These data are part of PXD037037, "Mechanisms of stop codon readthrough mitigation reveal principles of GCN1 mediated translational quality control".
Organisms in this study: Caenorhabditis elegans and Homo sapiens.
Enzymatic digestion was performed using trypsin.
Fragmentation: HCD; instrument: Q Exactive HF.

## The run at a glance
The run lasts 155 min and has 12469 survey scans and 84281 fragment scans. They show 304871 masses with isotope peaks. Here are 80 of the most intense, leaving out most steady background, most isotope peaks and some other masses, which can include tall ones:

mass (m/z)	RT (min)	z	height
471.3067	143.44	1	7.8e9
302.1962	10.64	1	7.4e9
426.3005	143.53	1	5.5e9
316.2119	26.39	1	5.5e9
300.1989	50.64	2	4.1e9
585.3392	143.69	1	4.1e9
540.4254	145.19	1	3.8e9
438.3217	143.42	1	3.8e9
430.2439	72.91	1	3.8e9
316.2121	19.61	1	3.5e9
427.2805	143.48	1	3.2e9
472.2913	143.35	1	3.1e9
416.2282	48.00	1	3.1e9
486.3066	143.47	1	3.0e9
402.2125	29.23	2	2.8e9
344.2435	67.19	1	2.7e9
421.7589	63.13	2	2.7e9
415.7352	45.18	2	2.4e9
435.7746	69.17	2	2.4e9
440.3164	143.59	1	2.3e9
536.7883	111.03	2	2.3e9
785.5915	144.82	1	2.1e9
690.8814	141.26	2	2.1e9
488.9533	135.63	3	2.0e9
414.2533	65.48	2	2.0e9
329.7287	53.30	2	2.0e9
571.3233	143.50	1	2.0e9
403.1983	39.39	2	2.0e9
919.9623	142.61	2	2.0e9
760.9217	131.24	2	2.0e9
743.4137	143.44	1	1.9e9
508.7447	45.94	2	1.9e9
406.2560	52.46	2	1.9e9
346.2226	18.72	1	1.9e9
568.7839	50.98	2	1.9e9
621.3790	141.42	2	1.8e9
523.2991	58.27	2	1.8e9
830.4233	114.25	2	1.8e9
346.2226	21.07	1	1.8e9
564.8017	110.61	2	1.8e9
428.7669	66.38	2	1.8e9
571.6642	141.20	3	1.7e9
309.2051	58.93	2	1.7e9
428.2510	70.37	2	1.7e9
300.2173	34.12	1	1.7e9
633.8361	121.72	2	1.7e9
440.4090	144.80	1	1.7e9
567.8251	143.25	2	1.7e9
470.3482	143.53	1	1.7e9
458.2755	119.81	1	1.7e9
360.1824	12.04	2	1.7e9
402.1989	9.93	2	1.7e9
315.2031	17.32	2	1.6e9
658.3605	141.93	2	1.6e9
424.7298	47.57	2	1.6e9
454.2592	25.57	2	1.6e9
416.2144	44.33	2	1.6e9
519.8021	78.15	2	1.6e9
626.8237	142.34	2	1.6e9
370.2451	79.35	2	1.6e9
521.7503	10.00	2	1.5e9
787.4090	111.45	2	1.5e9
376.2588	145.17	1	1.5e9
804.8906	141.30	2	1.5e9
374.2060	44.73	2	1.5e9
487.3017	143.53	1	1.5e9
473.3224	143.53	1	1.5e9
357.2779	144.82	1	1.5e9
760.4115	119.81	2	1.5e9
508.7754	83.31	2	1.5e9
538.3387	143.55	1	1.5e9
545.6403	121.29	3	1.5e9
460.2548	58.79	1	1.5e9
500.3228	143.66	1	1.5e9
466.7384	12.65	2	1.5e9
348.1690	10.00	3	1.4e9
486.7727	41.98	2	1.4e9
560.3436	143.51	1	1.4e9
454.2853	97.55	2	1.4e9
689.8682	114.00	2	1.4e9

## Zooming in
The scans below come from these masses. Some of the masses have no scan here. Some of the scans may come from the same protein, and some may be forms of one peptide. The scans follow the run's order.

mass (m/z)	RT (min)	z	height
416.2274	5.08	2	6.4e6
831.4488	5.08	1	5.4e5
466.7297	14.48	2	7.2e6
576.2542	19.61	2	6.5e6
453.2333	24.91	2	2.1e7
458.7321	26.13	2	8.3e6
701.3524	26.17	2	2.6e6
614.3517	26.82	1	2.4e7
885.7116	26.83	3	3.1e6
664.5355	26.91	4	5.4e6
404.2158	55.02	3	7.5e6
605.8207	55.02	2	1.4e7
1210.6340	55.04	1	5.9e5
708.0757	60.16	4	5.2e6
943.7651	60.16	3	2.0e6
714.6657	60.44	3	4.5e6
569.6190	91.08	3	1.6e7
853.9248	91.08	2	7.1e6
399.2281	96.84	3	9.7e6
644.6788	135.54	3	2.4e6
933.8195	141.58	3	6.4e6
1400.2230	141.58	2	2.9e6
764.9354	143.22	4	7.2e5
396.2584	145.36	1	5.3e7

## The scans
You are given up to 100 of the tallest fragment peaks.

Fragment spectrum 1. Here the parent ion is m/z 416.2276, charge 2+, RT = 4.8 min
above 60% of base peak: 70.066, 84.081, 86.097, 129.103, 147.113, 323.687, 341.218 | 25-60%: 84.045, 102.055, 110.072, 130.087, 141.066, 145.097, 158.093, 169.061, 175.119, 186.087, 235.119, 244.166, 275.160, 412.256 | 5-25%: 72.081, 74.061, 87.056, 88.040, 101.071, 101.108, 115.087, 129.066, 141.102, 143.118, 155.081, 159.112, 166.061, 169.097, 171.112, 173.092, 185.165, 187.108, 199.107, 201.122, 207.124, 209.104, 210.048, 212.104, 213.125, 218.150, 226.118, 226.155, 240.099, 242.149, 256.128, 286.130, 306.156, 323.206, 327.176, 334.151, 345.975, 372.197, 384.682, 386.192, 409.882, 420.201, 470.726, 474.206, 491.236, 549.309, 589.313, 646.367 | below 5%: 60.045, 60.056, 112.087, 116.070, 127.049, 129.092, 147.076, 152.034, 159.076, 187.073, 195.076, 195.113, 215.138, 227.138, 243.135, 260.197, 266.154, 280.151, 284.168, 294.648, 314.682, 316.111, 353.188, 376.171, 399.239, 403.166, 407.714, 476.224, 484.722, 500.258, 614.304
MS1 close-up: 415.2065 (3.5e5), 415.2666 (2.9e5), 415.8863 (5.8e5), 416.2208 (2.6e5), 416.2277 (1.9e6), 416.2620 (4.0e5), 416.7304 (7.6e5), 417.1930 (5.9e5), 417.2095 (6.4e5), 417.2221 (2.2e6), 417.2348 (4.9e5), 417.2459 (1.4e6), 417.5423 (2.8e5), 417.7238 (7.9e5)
Peak identities: [(147.113, "y1"), (244.166, "y2"), (341.218, "y3"), (412.256, "y4"), (549.309, "y5"), (275.160, "y5^2"), (646.367, "y6"), (323.687, "y6^2"), (186.087, "b2"), (420.201, "b4"), (491.236, "b5"), (294.648, "b6^2"), (129.103, "y1-18"), (130.087, "y1-17"), (226.155, "y2-18"), (227.138, "y2-17"), (323.206, "y3-18"), (372.197, "y7-17^2"), (169.061, "b2-17"), (474.206, "b5-17"), (158.093, "a2"), (407.714, "precursor-17^2"), (141.102, "internal AP-28"), (169.097, "internal AP"), (195.113, "internal PP"), (207.124, "internal PH-28"), (209.104, "internal HA"), (212.104, "internal NP"), (235.119, "internal PH"), (306.156, "internal PHA"), (500.258, "internal PHAPP"), (70.066, "immonium P"), (84.081, "immonium K-17"), (87.056, "immonium N"), (101.108, "immonium K"), (110.072, "immonium H")]
Best hit: ANPHAPPK 99%

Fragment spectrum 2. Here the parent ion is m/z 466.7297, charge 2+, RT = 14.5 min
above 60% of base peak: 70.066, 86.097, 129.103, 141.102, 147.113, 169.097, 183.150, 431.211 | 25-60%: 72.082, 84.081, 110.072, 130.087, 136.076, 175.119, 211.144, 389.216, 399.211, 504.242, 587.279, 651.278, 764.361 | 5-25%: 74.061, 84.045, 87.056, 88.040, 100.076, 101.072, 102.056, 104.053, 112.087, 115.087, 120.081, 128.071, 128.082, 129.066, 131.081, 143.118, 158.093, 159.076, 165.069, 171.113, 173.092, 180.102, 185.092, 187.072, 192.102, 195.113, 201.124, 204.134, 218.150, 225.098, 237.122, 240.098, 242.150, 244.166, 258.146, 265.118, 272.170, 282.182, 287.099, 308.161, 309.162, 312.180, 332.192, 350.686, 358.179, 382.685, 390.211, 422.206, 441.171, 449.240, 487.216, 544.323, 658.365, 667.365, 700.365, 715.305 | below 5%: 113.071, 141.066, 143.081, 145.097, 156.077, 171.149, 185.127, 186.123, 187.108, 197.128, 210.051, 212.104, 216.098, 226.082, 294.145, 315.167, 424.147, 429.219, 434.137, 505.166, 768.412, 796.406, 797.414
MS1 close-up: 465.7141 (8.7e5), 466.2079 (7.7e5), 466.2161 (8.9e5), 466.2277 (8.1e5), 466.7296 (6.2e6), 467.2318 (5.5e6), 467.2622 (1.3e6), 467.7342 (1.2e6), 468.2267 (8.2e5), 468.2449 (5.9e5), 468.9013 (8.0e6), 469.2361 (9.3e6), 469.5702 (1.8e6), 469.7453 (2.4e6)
Peak identities: [(147.113, "y1"), (218.150, "y2"), (332.192, "y3"), (389.216, "y4"), (195.113, "y4^2"), (504.242, "y5"), (651.278, "y6"), (764.361, "y7"), (382.685, "y7^2"), (431.211, "y8^2"), (169.097, "b2"), (282.182, "b3"), (429.219, "b4"), (715.305, "b7"), (129.103, "y1-18"), (130.087, "y1-17"), (201.124, "y2-17"), (315.167, "y3-17"), (487.216, "y5-17"), (587.279, "y6-64"), (700.365, "y7-64"), (350.686, "y7-64^2"), (797.414, "y8-64"), (399.211, "y8-64^2"), (141.102, "a2"), (183.150, "internal PI-28"), (211.144, "internal PI"), (287.099, "internal N(deam)GN"), (358.179, "internal PIM(ox)"), (434.137, "internal M(ox)N(deam)GN"), (70.066, "immonium P"), (84.081, "immonium K-17"), (86.097, "immonium L/I"), (87.056, "immonium N"), (104.053, "immonium M")]
Best hit: APIM(ox)N(deam)GNAK 99%

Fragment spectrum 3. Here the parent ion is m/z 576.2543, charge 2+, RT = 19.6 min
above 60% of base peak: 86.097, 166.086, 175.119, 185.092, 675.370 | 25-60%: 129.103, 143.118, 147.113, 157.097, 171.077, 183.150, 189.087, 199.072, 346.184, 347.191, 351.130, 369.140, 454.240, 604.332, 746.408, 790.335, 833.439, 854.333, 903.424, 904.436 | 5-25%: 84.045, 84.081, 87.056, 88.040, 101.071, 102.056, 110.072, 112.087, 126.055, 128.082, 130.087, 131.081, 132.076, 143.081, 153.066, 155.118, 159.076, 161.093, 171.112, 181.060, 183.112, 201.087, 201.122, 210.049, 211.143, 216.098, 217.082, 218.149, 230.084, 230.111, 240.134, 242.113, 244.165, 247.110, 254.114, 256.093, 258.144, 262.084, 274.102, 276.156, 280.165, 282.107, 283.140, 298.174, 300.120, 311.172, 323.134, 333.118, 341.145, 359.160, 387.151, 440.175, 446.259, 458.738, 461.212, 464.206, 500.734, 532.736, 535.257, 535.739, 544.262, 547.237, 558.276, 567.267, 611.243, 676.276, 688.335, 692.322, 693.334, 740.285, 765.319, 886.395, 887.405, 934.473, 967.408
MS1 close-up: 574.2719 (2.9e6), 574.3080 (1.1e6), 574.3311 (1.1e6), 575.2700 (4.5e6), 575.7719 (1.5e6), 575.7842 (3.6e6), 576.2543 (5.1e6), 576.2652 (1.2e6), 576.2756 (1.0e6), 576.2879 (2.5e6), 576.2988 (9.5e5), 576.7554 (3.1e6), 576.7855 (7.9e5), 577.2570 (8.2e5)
Peak identities: [(175.119, "y1"), (464.206, "y4"), (611.243, "y5"), (740.285, "y6"), (854.333, "y7"), (967.408, "y8"), (532.736, "y9^2"), (185.092, "b2"), (298.174, "b3"), (790.335, "y7-64"), (500.734, "y9-64^2"), (280.165, "b3-18"), (157.097, "a2"), (84.045, "immonium E-18"), (86.097, "immonium L/I"), (87.056, "immonium N"), (88.040, "immonium D"), (102.056, "immonium E"), (112.087, "immonium R-17")]
Best hit: SPINEM(ox)SSDR 99%

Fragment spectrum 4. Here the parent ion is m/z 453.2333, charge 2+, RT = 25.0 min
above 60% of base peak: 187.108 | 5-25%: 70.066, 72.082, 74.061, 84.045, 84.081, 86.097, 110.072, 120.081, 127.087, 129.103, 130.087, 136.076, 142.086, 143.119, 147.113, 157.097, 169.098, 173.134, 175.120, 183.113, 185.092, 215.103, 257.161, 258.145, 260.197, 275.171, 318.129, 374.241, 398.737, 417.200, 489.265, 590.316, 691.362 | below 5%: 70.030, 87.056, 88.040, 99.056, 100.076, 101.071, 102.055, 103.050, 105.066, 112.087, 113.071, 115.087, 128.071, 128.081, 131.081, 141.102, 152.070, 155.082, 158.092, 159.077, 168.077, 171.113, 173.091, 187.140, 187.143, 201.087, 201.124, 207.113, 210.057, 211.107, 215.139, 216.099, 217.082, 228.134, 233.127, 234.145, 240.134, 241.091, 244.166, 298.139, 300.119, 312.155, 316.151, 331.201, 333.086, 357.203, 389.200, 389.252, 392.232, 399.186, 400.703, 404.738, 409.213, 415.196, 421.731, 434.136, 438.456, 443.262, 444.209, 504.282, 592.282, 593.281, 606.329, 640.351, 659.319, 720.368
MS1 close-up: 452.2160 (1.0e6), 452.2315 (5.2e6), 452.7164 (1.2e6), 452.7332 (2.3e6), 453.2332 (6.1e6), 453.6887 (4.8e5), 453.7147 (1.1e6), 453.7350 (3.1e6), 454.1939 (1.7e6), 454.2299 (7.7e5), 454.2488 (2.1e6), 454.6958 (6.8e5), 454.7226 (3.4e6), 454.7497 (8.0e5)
Peak identities: [(147.113, "y1"), (275.171, "y2"), (374.241, "y3"), (489.265, "y4"), (590.316, "y5"), (691.362, "y6"), (215.103, "b2"), (316.151, "b3"), (417.200, "b4"), (129.103, "y1-18"), (130.087, "y1-17"), (257.161, "y2-18"), (258.145, "y2-17"), (298.139, "b3-18"), (399.186, "b4-18"), (88.040, "a1"), (187.108, "a2"), (300.119, "internal TTD-18"), (318.129, "internal TTD"), (444.209, "internal TDVQ"), (72.082, "immonium V"), (74.061, "immonium T"), (84.045, "immonium Q-17"), (84.081, "immonium K-17"), (101.071, "immonium Q")]
Best hit: DVTTDVQK 99%

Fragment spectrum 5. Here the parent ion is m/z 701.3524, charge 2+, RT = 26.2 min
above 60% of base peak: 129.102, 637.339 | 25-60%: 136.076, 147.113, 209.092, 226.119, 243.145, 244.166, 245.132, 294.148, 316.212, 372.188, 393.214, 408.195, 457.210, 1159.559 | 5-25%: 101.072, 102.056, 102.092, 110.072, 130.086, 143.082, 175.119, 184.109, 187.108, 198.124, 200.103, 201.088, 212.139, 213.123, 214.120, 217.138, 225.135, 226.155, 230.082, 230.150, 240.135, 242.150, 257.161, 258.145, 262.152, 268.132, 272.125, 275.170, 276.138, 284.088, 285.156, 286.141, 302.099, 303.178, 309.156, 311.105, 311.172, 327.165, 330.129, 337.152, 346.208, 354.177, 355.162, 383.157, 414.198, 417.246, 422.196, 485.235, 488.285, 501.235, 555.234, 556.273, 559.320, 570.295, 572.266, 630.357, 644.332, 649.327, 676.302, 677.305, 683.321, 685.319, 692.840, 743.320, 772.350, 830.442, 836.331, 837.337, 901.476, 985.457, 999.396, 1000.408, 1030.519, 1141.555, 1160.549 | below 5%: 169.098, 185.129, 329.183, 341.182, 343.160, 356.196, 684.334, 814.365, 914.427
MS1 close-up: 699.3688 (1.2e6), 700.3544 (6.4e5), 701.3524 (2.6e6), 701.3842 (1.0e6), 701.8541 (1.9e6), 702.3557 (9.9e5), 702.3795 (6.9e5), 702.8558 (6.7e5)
Peak identities: [(147.113, "y1"), (275.170, "y2"), (346.208, "y3"), (417.246, "y4"), (488.285, "y5"), (559.320, "y6"), (630.357, "y7"), (830.442, "y9"), (901.476, "y10"), (1030.519, "y11"), (1159.559, "y12"), (644.332, "y13^2"), (243.145, "b2"), (372.188, "b3"), (501.235, "b4"), (572.266, "b5"), (772.350, "b7"), (422.196, "b8^2"), (914.427, "b9"), (985.457, "b10"), (129.102, "y1-18"), (130.086, "y1-17"), (257.161, "y2-18"), (258.145, "y2-17"), (329.183, "y3-17"), (1141.555, "y12-18"), (225.135, "b2-18"), (226.119, "b2-17"), (354.177, "b3-18"), (355.162, "b3-17"), (692.840, "precursor-17^2"), (214.120, "internal AAA"), (272.125, "internal AEA"), (285.156, "internal AAAA"), (330.129, "internal EEA"), (343.160, "internal AEAA"), (101.072, "immonium Q"), (102.056, "immonium E")]
Best hit: NKEEAEAAAAAAQK 99%

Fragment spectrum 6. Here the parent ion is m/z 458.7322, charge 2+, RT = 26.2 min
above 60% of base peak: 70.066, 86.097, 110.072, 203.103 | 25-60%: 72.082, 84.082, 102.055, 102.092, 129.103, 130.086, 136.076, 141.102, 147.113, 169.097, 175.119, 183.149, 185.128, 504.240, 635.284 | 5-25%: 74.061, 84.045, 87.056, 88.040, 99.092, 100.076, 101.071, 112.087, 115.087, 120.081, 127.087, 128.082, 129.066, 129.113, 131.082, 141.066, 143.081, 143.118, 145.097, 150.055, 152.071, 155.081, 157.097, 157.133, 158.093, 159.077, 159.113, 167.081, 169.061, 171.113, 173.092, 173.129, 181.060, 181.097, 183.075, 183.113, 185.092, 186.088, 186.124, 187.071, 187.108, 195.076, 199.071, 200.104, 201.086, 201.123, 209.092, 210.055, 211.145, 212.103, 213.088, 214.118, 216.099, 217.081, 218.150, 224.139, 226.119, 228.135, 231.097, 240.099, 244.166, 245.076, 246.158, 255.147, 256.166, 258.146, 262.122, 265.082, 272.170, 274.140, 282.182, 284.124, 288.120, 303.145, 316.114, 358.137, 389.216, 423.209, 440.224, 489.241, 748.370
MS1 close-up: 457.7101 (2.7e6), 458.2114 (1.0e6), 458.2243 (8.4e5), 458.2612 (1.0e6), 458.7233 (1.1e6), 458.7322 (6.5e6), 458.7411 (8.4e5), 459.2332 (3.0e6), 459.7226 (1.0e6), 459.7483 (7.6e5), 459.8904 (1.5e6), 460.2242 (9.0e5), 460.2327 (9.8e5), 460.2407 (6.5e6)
Compared with scan 2, this peptide measures about 16.00 Da lighter. Shared peaks include that scan's b2, b3, y1, y2, y4 and y5. Moved by the same mass, divided by the ion's charge: that scan's y6 to 635.284, y7 to 748.370, y8^2 to 423.209.
Peak identities: [(147.113, "y1"), (218.150, "y2"), (389.216, "y4"), (504.240, "y5"), (635.284, "y6"), (748.370, "y7"), (423.209, "y8^2"), (169.097, "b2"), (282.182, "b3"), (129.103, "y1-18"), (130.086, "y1-17"), (201.123, "y2-17"), (141.102, "a2"), (358.137, "internal N(deam)GNA"), (70.066, "immonium P"), (84.082, "immonium K-17"), (86.097, "immonium L/I"), (87.056, "immonium N")]
Best hit: APIMN(deam)GNAK 99%

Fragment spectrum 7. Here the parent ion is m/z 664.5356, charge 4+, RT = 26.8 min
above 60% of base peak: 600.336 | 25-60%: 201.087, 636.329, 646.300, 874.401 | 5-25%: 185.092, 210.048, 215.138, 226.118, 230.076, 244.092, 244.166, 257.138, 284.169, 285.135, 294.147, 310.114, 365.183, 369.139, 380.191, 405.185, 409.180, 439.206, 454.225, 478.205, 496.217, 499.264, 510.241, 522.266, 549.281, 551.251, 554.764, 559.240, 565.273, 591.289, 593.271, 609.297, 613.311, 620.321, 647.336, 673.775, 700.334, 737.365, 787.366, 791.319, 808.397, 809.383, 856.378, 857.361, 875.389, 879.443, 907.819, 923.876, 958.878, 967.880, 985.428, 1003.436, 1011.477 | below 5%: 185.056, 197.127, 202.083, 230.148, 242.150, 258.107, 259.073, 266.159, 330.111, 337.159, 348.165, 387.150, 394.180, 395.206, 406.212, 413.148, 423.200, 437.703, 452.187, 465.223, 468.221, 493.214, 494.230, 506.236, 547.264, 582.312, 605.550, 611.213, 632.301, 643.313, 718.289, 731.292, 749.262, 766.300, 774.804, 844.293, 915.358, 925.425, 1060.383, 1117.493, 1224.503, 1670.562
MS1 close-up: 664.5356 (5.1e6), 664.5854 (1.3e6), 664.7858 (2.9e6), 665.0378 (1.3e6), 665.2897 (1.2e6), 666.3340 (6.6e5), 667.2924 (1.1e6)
Peak identities: [(284.169, "y2"), (499.264, "y4"), (613.311, "y5"), (700.334, "y6"), (787.366, "y7"), (874.401, "y8"), (437.703, "y8^2"), (1003.436, "y9"), (1117.493, "y10"), (559.240, "y10^2"), (673.775, "y12^2"), (731.292, "y13^2"), (774.804, "y14^2"), (923.876, "y17^2"), (201.087, "b2"), (809.383, "b8"), (266.159, "y2-18"), (395.206, "y3-17"), (856.378, "y8-18"), (857.361, "y8-17"), (985.428, "y9-18"), (493.214, "y9-18^2"), (766.300, "y14-17^2"), (915.358, "y17-17^2"), (958.878, "y18-17^2"), (310.114, "internal N(deam)GH"), (409.180, "internal N(deam)GHV"), (423.200, "internal LN(deam)GH")]
Best hit: AELN(deam)GHVSPSNSDDNNESSSNSQHK 70%; or AELNGHVSPSN(deam)SDDNNESSSNSQHK 10%

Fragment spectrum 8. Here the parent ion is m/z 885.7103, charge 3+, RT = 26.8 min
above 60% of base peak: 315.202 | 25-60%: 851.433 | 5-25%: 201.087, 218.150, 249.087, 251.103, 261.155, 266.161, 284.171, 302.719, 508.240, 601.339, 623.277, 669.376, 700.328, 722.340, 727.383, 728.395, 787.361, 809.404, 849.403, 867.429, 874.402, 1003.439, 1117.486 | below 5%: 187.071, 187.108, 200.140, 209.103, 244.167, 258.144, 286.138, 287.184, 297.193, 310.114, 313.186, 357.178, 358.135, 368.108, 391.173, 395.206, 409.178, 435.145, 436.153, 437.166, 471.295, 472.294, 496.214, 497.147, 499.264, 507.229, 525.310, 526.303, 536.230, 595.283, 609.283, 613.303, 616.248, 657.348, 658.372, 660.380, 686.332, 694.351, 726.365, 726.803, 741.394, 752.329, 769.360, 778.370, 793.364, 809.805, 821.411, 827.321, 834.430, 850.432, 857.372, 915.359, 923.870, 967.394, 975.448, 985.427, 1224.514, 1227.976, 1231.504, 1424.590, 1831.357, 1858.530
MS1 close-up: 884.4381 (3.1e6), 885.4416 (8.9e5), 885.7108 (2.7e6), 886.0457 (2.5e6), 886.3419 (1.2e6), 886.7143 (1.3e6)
Peak identities: [(284.171, "y2"), (499.264, "y4"), (613.303, "y5"), (700.328, "y6"), (787.361, "y7"), (874.402, "y8"), (1003.439, "y9"), (1117.486, "y10"), (923.870, "y17^2"), (967.394, "y18^2"), (201.087, "b2"), (623.277, "b6"), (722.340, "b7"), (1424.590, "b14"), (266.161, "y2-18"), (395.206, "y3-17"), (769.360, "y7-18"), (857.372, "y8-17"), (985.427, "y9-18"), (915.359, "y17-17^2"), (975.448, "b10-18"), (595.283, "a6"), (694.351, "a7"), (286.138, "internal LN(deam)G"), (310.114, "internal N(deam)GH"), (358.135, "internal NNE")]
Best hit: AELN(deam)GHVSPSNSDDNNESSSNSQHK 95%

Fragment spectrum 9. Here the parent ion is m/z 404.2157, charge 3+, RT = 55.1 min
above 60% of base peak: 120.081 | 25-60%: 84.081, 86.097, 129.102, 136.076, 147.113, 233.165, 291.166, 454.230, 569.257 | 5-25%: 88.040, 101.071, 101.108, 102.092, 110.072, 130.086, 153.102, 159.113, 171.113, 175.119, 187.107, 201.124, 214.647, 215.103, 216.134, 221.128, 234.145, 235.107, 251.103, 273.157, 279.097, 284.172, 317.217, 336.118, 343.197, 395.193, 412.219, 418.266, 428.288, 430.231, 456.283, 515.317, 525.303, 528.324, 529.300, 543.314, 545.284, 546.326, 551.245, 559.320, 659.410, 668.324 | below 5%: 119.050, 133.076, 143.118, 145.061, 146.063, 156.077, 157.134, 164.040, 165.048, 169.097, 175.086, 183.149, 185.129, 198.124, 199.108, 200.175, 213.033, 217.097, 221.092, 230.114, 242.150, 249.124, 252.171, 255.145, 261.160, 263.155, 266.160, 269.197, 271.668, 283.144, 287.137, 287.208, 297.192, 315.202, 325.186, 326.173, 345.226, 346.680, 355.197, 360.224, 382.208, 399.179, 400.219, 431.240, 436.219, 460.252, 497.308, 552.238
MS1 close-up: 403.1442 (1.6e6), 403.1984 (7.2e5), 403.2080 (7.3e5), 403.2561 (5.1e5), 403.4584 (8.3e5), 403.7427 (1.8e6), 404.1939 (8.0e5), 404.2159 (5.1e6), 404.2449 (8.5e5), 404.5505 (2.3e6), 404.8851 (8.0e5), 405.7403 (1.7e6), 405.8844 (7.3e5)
Peak identities: [(147.113, "y1"), (234.145, "y2"), (291.166, "y3"), (454.230, "y4"), (569.257, "y5"), (668.324, "y6"), (343.197, "b3"), (456.283, "b4"), (543.314, "b5"), (129.102, "y1-18"), (130.086, "y1-17"), (216.134, "y2-18"), (273.157, "y3-18"), (436.219, "y4-18"), (551.245, "y5-18"), (325.186, "b3-18"), (326.173, "b3-17"), (525.303, "b5-18"), (263.155, "b5-18^2"), (101.108, "a1"), (200.175, "a2"), (315.202, "a3"), (428.288, "a4"), (515.317, "a5"), (336.118, "internal DYG"), (84.081, "immonium K-17"), (86.097, "immonium L/I"), (88.040, "immonium D"), (136.076, "immonium Y")]
Best hit: KVDISVDYGSK 99%

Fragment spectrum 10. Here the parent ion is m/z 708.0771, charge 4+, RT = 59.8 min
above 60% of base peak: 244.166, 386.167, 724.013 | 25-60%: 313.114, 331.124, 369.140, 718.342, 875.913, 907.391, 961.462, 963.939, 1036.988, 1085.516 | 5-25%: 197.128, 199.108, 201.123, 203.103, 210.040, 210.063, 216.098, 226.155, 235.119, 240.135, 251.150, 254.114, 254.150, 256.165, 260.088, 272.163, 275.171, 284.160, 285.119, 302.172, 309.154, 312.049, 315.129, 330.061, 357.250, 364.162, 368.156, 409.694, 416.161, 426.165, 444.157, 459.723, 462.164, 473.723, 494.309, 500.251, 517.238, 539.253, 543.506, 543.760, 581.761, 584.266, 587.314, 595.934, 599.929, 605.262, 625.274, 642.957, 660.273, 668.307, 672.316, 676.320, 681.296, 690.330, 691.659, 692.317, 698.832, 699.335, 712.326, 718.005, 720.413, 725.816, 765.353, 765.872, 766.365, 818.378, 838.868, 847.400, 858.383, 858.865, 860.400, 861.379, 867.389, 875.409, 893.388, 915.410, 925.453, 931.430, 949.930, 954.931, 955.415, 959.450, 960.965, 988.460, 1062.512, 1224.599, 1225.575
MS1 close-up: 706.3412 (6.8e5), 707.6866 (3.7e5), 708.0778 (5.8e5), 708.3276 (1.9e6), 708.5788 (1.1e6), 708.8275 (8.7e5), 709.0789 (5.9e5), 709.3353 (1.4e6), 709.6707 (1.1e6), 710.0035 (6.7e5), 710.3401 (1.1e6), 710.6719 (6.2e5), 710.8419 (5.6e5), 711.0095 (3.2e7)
Peak identities: [(244.166, "y2"), (357.250, "y3"), (494.309, "y4"), (720.413, "y6"), (1224.599, "y11"), (931.430, "y17^2"), (988.460, "y18^2"), (1036.988, "y19^2"), (691.659, "y19^3"), (1085.516, "y20^2"), (724.013, "y20^3"), (216.098, "b3"), (331.124, "b4"), (462.164, "b5"), (660.273, "b7"), (226.155, "y2-18"), (668.307, "y12-17^2"), (313.114, "b4-18"), (444.157, "b5-18"), (260.088, "internal GSD"), (309.154, "internal PPN"), (364.162, "internal PEH"), (386.167, "internal SNSP"), (584.266, "internal PPNSTS")]
Best hit: AGSDMPTPPNSTSPHQSESNSPEHLPK 90%

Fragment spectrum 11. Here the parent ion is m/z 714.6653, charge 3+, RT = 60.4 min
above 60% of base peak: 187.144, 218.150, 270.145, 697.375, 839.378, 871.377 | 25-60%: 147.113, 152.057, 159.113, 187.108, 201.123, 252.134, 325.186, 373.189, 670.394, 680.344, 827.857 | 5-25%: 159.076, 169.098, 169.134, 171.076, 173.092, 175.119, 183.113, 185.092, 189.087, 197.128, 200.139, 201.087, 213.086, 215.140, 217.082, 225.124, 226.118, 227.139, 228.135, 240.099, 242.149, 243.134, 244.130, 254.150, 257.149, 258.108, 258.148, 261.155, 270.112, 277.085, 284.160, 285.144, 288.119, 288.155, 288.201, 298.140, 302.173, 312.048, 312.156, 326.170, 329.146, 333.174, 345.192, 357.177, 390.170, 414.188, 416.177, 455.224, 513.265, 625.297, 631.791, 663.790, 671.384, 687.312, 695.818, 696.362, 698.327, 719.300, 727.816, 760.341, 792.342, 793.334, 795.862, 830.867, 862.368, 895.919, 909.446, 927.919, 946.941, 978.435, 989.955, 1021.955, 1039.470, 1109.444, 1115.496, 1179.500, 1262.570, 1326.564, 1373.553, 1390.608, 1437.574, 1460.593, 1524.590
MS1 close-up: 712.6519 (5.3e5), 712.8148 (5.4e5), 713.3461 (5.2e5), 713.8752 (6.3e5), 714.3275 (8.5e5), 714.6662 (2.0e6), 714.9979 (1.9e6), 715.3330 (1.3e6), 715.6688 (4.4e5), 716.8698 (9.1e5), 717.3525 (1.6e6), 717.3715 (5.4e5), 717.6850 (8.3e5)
Peak identities: [(147.113, "y1"), (218.150, "y2"), (333.174, "y3"), (1179.500, "y10"), (1326.564, "y11"), (663.790, "y11^2"), (727.816, "y12^2"), (792.342, "y13^2"), (827.857, "y14^2"), (871.377, "y15^2"), (927.919, "y16^2"), (978.435, "y17^2"), (1021.955, "y18^2"), (187.108, "b2"), (288.155, "b3"), (200.139, "y2-18"), (201.123, "y2-17"), (1262.570, "y11-64"), (631.791, "y11-64^2"), (695.818, "y12-64^2"), (719.300, "y12-17^2"), (760.341, "y13-64^2"), (795.862, "y14-64^2"), (839.378, "y15-64^2"), (862.368, "y15-18^2"), (895.919, "y16-64^2"), (989.955, "y18-64^2"), (169.098, "b2-18"), (270.145, "b3-18"), (159.113, "a2"), (284.160, "internal STI-18"), (288.119, "internal SAE"), (302.173, "internal STI"), (329.146, "internal AEQ"), (416.177, "internal SAEQ")]
Best hit: VSTISAEQFNEM(ox)RGNEDAK 99%

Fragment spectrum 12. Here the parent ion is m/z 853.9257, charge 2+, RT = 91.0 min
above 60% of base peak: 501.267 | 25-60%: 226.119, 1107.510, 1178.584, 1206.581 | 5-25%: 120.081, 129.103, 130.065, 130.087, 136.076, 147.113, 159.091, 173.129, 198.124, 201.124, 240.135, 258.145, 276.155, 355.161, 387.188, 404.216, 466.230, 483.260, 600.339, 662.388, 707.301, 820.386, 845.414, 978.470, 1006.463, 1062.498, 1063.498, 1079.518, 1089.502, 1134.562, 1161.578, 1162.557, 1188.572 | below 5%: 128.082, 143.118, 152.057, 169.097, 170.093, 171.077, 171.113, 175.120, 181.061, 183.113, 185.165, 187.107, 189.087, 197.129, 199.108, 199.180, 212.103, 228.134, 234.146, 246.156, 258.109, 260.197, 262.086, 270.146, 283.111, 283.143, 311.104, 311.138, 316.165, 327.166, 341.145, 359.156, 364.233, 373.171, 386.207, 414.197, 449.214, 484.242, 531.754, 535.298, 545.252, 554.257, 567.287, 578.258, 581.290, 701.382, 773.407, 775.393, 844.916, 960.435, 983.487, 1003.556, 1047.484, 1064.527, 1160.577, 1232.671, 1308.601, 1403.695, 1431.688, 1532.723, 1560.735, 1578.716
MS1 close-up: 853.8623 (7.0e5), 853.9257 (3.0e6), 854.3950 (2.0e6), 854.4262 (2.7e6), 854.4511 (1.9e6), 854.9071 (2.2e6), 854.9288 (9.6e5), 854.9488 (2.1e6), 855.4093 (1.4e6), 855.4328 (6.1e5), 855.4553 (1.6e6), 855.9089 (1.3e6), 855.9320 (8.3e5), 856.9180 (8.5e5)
Peak identities: [(147.113, "y1"), (276.155, "y2"), (404.216, "y3"), (501.267, "y4"), (600.339, "y5"), (701.382, "y6"), (449.214, "b3"), (578.258, "b4"), (707.301, "b5"), (820.386, "b6"), (1006.463, "b7"), (1107.510, "b8"), (554.257, "b8^2"), (1206.581, "b9"), (1431.688, "b11"), (1560.735, "b12"), (129.103, "y1-18"), (130.087, "y1-17"), (258.145, "y2-18"), (386.207, "y3-18"), (387.188, "y3-17"), (483.260, "y4-18"), (484.242, "y4-17"), (1532.723, "y12-18"), (1089.502, "b8-18"), (545.252, "b8-18^2"), (1188.572, "b9-18"), (978.470, "a7"), (1079.518, "a8"), (1178.584, "a9"), (1403.695, "a11"), (844.916, "precursor-18^2"), (845.414, "precursor-17^2"), (173.129, "internal TV-28"), (183.113, "internal TV-18"), (197.129, "internal VP"), (198.124, "internal PQ-28"), (201.124, "internal TV"), (226.119, "internal PQ"), (258.109, "internal QE"), (355.161, "internal PQE"), (136.076, "immonium Y"), (159.091, "immonium W")]
Best hit: RYEEELWTVPQEK 99%

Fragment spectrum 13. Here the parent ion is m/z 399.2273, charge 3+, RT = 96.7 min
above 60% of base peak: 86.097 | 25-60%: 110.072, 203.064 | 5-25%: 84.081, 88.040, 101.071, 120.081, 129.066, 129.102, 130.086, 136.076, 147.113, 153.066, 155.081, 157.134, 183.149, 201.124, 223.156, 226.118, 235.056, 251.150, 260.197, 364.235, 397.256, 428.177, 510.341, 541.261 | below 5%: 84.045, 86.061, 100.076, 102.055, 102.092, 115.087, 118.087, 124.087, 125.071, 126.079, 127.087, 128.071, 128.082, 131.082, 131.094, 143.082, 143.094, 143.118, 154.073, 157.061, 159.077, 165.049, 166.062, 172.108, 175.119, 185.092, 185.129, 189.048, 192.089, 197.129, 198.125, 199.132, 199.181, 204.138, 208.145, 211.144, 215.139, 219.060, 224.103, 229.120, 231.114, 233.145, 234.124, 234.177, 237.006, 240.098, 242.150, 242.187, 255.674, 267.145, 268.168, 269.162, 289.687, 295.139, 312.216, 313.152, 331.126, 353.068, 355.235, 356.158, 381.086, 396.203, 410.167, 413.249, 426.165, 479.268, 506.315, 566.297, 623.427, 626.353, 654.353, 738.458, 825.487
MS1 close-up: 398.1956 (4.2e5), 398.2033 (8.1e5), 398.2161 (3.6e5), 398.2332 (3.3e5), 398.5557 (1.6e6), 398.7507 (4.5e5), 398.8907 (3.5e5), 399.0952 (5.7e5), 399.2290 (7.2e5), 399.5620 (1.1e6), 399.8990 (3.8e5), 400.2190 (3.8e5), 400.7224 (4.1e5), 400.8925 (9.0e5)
Peak identities: nothing assigned
Best hit: not identified

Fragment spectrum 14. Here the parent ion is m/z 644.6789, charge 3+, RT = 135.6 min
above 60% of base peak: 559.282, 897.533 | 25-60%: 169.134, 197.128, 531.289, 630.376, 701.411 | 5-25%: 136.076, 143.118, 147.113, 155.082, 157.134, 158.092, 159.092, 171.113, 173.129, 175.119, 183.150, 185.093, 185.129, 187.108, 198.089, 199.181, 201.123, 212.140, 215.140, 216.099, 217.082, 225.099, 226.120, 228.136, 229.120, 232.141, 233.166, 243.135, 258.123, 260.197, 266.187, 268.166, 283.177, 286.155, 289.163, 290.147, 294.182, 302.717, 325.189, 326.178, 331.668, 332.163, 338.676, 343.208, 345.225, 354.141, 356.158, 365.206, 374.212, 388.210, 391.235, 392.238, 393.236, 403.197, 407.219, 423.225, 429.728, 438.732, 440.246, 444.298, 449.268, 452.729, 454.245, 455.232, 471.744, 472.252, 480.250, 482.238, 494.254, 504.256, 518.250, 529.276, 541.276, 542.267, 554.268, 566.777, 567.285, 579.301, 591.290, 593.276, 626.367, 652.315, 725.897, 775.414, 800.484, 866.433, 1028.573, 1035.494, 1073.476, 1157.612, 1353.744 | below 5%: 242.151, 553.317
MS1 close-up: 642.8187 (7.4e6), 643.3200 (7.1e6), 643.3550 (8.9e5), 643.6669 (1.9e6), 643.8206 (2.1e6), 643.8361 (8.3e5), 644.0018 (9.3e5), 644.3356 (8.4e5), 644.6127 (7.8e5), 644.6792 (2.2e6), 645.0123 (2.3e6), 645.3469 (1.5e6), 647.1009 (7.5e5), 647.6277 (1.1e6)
Peak identities: [(175.119, "y1"), (232.141, "y2"), (345.225, "y3"), (444.298, "y4"), (630.376, "y5"), (701.411, "y6"), (800.484, "y7"), (897.533, "y8"), (449.268, "y8^2"), (1028.573, "y9"), (1157.612, "y10"), (1353.744, "y12"), (725.897, "y13^2"), (225.099, "b2"), (354.141, "b3"), (482.238, "b4"), (290.147, "b5^2"), (338.676, "b6^2"), (775.414, "b7"), (388.210, "b7^2"), (452.729, "b8^2"), (1035.494, "b9"), (518.250, "b9^2"), (566.777, "b10^2"), (158.092, "y1-17"), (454.245, "a4"), (268.166, "internal PVA"), (294.182, "internal PPV"), (423.225, "internal PPVE"), (553.317, "internal PVAWV"), (554.268, "internal PPVEM"), (159.092, "immonium W")]
Best hit: HSEKPPVEMPVAWVLGR 99%

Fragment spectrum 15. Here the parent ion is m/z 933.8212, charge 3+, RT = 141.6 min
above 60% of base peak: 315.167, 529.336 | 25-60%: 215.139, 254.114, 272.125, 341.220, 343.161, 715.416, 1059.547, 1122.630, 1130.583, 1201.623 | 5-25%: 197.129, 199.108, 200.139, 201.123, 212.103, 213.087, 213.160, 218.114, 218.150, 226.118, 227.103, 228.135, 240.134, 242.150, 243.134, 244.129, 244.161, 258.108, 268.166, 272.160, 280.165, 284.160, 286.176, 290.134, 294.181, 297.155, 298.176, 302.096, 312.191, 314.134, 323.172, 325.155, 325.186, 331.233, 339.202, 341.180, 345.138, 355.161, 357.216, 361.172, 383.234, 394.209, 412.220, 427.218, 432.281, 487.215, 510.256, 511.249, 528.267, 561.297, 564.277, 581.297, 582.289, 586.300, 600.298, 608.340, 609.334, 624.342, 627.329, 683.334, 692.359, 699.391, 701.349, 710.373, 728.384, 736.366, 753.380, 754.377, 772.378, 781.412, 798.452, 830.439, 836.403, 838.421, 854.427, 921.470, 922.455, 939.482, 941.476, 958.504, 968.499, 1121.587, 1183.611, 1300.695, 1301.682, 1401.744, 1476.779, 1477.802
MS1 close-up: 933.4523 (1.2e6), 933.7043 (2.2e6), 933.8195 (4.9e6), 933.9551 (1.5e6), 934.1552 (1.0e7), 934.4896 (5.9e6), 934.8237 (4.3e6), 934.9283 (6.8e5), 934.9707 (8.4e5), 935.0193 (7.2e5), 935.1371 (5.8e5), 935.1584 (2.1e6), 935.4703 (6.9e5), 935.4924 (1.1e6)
Peak identities: [(218.150, "y2"), (331.233, "y3"), (432.281, "y4"), (529.336, "y5"), (715.416, "y6"), (830.439, "y7"), (958.504, "y8"), (1059.547, "y9"), (1130.583, "y10"), (1201.623, "y11"), (1300.695, "y12"), (1401.744, "y13"), (290.134, "b3"), (361.172, "b4"), (600.298, "b7"), (701.349, "b8"), (772.378, "b9"), (968.499, "b11"), (200.139, "y2-18"), (201.123, "y2-17"), (941.476, "y8-17"), (1183.611, "y11-18"), (692.359, "y13-18^2"), (272.125, "b3-18"), (343.161, "b4-18"), (511.249, "b6-18"), (582.289, "b7-18"), (683.334, "b8-18"), (754.377, "b9-18"), (226.118, "internal AAT-18"), (240.134, "internal APA"), (242.150, "internal VAA"), (244.129, "internal AAT"), (268.166, "internal APV"), (272.160, "internal TVA"), (280.165, "internal PVT-18"), (286.176, "internal TLA"), (294.181, "internal PTL-18"), (298.176, "internal PVT"), (312.191, "internal PTL"), (315.167, "internal AATA"), (341.180, "internal TAPA"), (345.138, "internal TQD"), (412.220, "internal PAATA"), (427.218, "internal PVTE"), (528.267, "internal PVTET")]
Best hit: TSTAPAATAPVTETVTVAATQDWPTLAK 99%

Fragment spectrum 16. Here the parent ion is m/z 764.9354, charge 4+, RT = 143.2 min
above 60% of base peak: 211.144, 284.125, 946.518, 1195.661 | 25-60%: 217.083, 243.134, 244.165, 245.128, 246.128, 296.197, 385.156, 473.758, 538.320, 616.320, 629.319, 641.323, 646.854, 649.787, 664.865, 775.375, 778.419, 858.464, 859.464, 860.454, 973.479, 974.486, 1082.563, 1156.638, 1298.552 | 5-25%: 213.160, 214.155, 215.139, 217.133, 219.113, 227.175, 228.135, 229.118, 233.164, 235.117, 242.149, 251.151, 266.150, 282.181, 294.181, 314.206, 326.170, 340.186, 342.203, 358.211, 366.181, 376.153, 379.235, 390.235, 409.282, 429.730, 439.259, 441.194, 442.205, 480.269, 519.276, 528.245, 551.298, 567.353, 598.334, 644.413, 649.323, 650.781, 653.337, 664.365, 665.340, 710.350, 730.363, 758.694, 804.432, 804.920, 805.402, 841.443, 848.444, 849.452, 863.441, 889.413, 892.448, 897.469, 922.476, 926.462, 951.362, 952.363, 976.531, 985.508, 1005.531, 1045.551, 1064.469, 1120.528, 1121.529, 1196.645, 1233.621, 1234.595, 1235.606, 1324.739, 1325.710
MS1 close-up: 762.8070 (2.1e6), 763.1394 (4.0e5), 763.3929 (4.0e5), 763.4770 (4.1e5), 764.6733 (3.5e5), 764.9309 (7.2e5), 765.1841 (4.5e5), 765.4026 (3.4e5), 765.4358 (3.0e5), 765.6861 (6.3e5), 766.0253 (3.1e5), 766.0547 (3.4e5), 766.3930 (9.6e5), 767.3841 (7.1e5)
Peak identities: [(294.181, "y2"), (480.269, "y3"), (551.298, "y4"), (665.340, "y5"), (778.419, "y6"), (849.452, "y7"), (946.518, "y8"), (473.758, "y8^2"), (1156.638, "y10"), (1324.739, "y12"), (629.319, "b6"), (1082.563, "b10"), (1195.661, "b11"), (598.334, "b11^2"), (646.854, "b12^2"), (858.464, "b16-17^2"), (244.165, "a3"), (266.150, "internal PAP"), (282.181, "internal APL"), (296.197, "internal PVV"), (326.170, "internal PVE"), (340.186, "internal EIP"), (342.203, "internal VEI"), (379.235, "internal PAPL"), (409.282, "internal IPVV"), (538.320, "internal PVVLE"), (653.337, "internal PAINAW")]
Best hit: VATEEVKPVEIPVVLEPAPLPAINAWFK 90%

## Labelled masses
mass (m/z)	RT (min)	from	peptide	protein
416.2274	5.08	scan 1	ANPHAPPK	larp-1
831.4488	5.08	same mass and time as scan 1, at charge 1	ANPHAPPK	larp-1
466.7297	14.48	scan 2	APIM(ox)N(deam)GNAK	larp-1
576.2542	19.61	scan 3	SPINEM(ox)SSDR	larp-1
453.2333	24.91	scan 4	DVTTDVQK	larp-1
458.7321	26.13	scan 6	APIMN(deam)GNAK	larp-1
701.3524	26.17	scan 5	NKEEAEAAAAAAQK	larp-1
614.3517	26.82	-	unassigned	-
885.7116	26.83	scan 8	AELN(deam)GHVSPSNSDDNNESSSNSQHK	larp-1
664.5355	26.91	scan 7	AELN(deam)GHVSPSNSDDNNESSSNSQHK (site uncertain)	larp-1
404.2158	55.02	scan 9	KVDISVDYGSK	larp-1
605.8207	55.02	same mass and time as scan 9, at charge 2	KVDISVDYGSK	larp-1
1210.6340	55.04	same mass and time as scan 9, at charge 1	KVDISVDYGSK	larp-1
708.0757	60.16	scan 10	AGSDMPTPPNSTSPHQSESNSPEHLPK	larp-1
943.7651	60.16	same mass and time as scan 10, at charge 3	AGSDMPTPPNSTSPHQSESNSPEHLPK	larp-1
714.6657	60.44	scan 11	VSTISAEQFNEM(ox)RGNEDAK	larp-1
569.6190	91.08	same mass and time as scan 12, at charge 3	RYEEELWTVPQEK	larp-1
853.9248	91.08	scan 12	RYEEELWTVPQEK	larp-1
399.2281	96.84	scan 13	unassigned	-
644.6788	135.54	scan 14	HSEKPPVEMPVAWVLGR	larp-1
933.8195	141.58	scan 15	TSTAPAATAPVTETVTVAATQDWPTLAK	larp-1
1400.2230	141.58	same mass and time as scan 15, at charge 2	TSTAPAATAPVTETVTVAATQDWPTLAK	larp-1
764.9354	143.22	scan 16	VATEEVKPVEIPVVLEPAPLPAINAWFK	larp-1
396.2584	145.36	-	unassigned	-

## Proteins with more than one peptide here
- Scans 1, 2, 3, 4, 5, 6, 7, 8, 9, 10, 11, 12, 14, 15 and 16: 13 peptides of La-related protein 1 (larp-1, D5MCN2). These scans cover residues 100-141, 200-252, 264-274, 323-332, 359-385, 388-396, 445-452, 839-851, 858-876, 953-969 and 1093-1100 of its 1150 residues.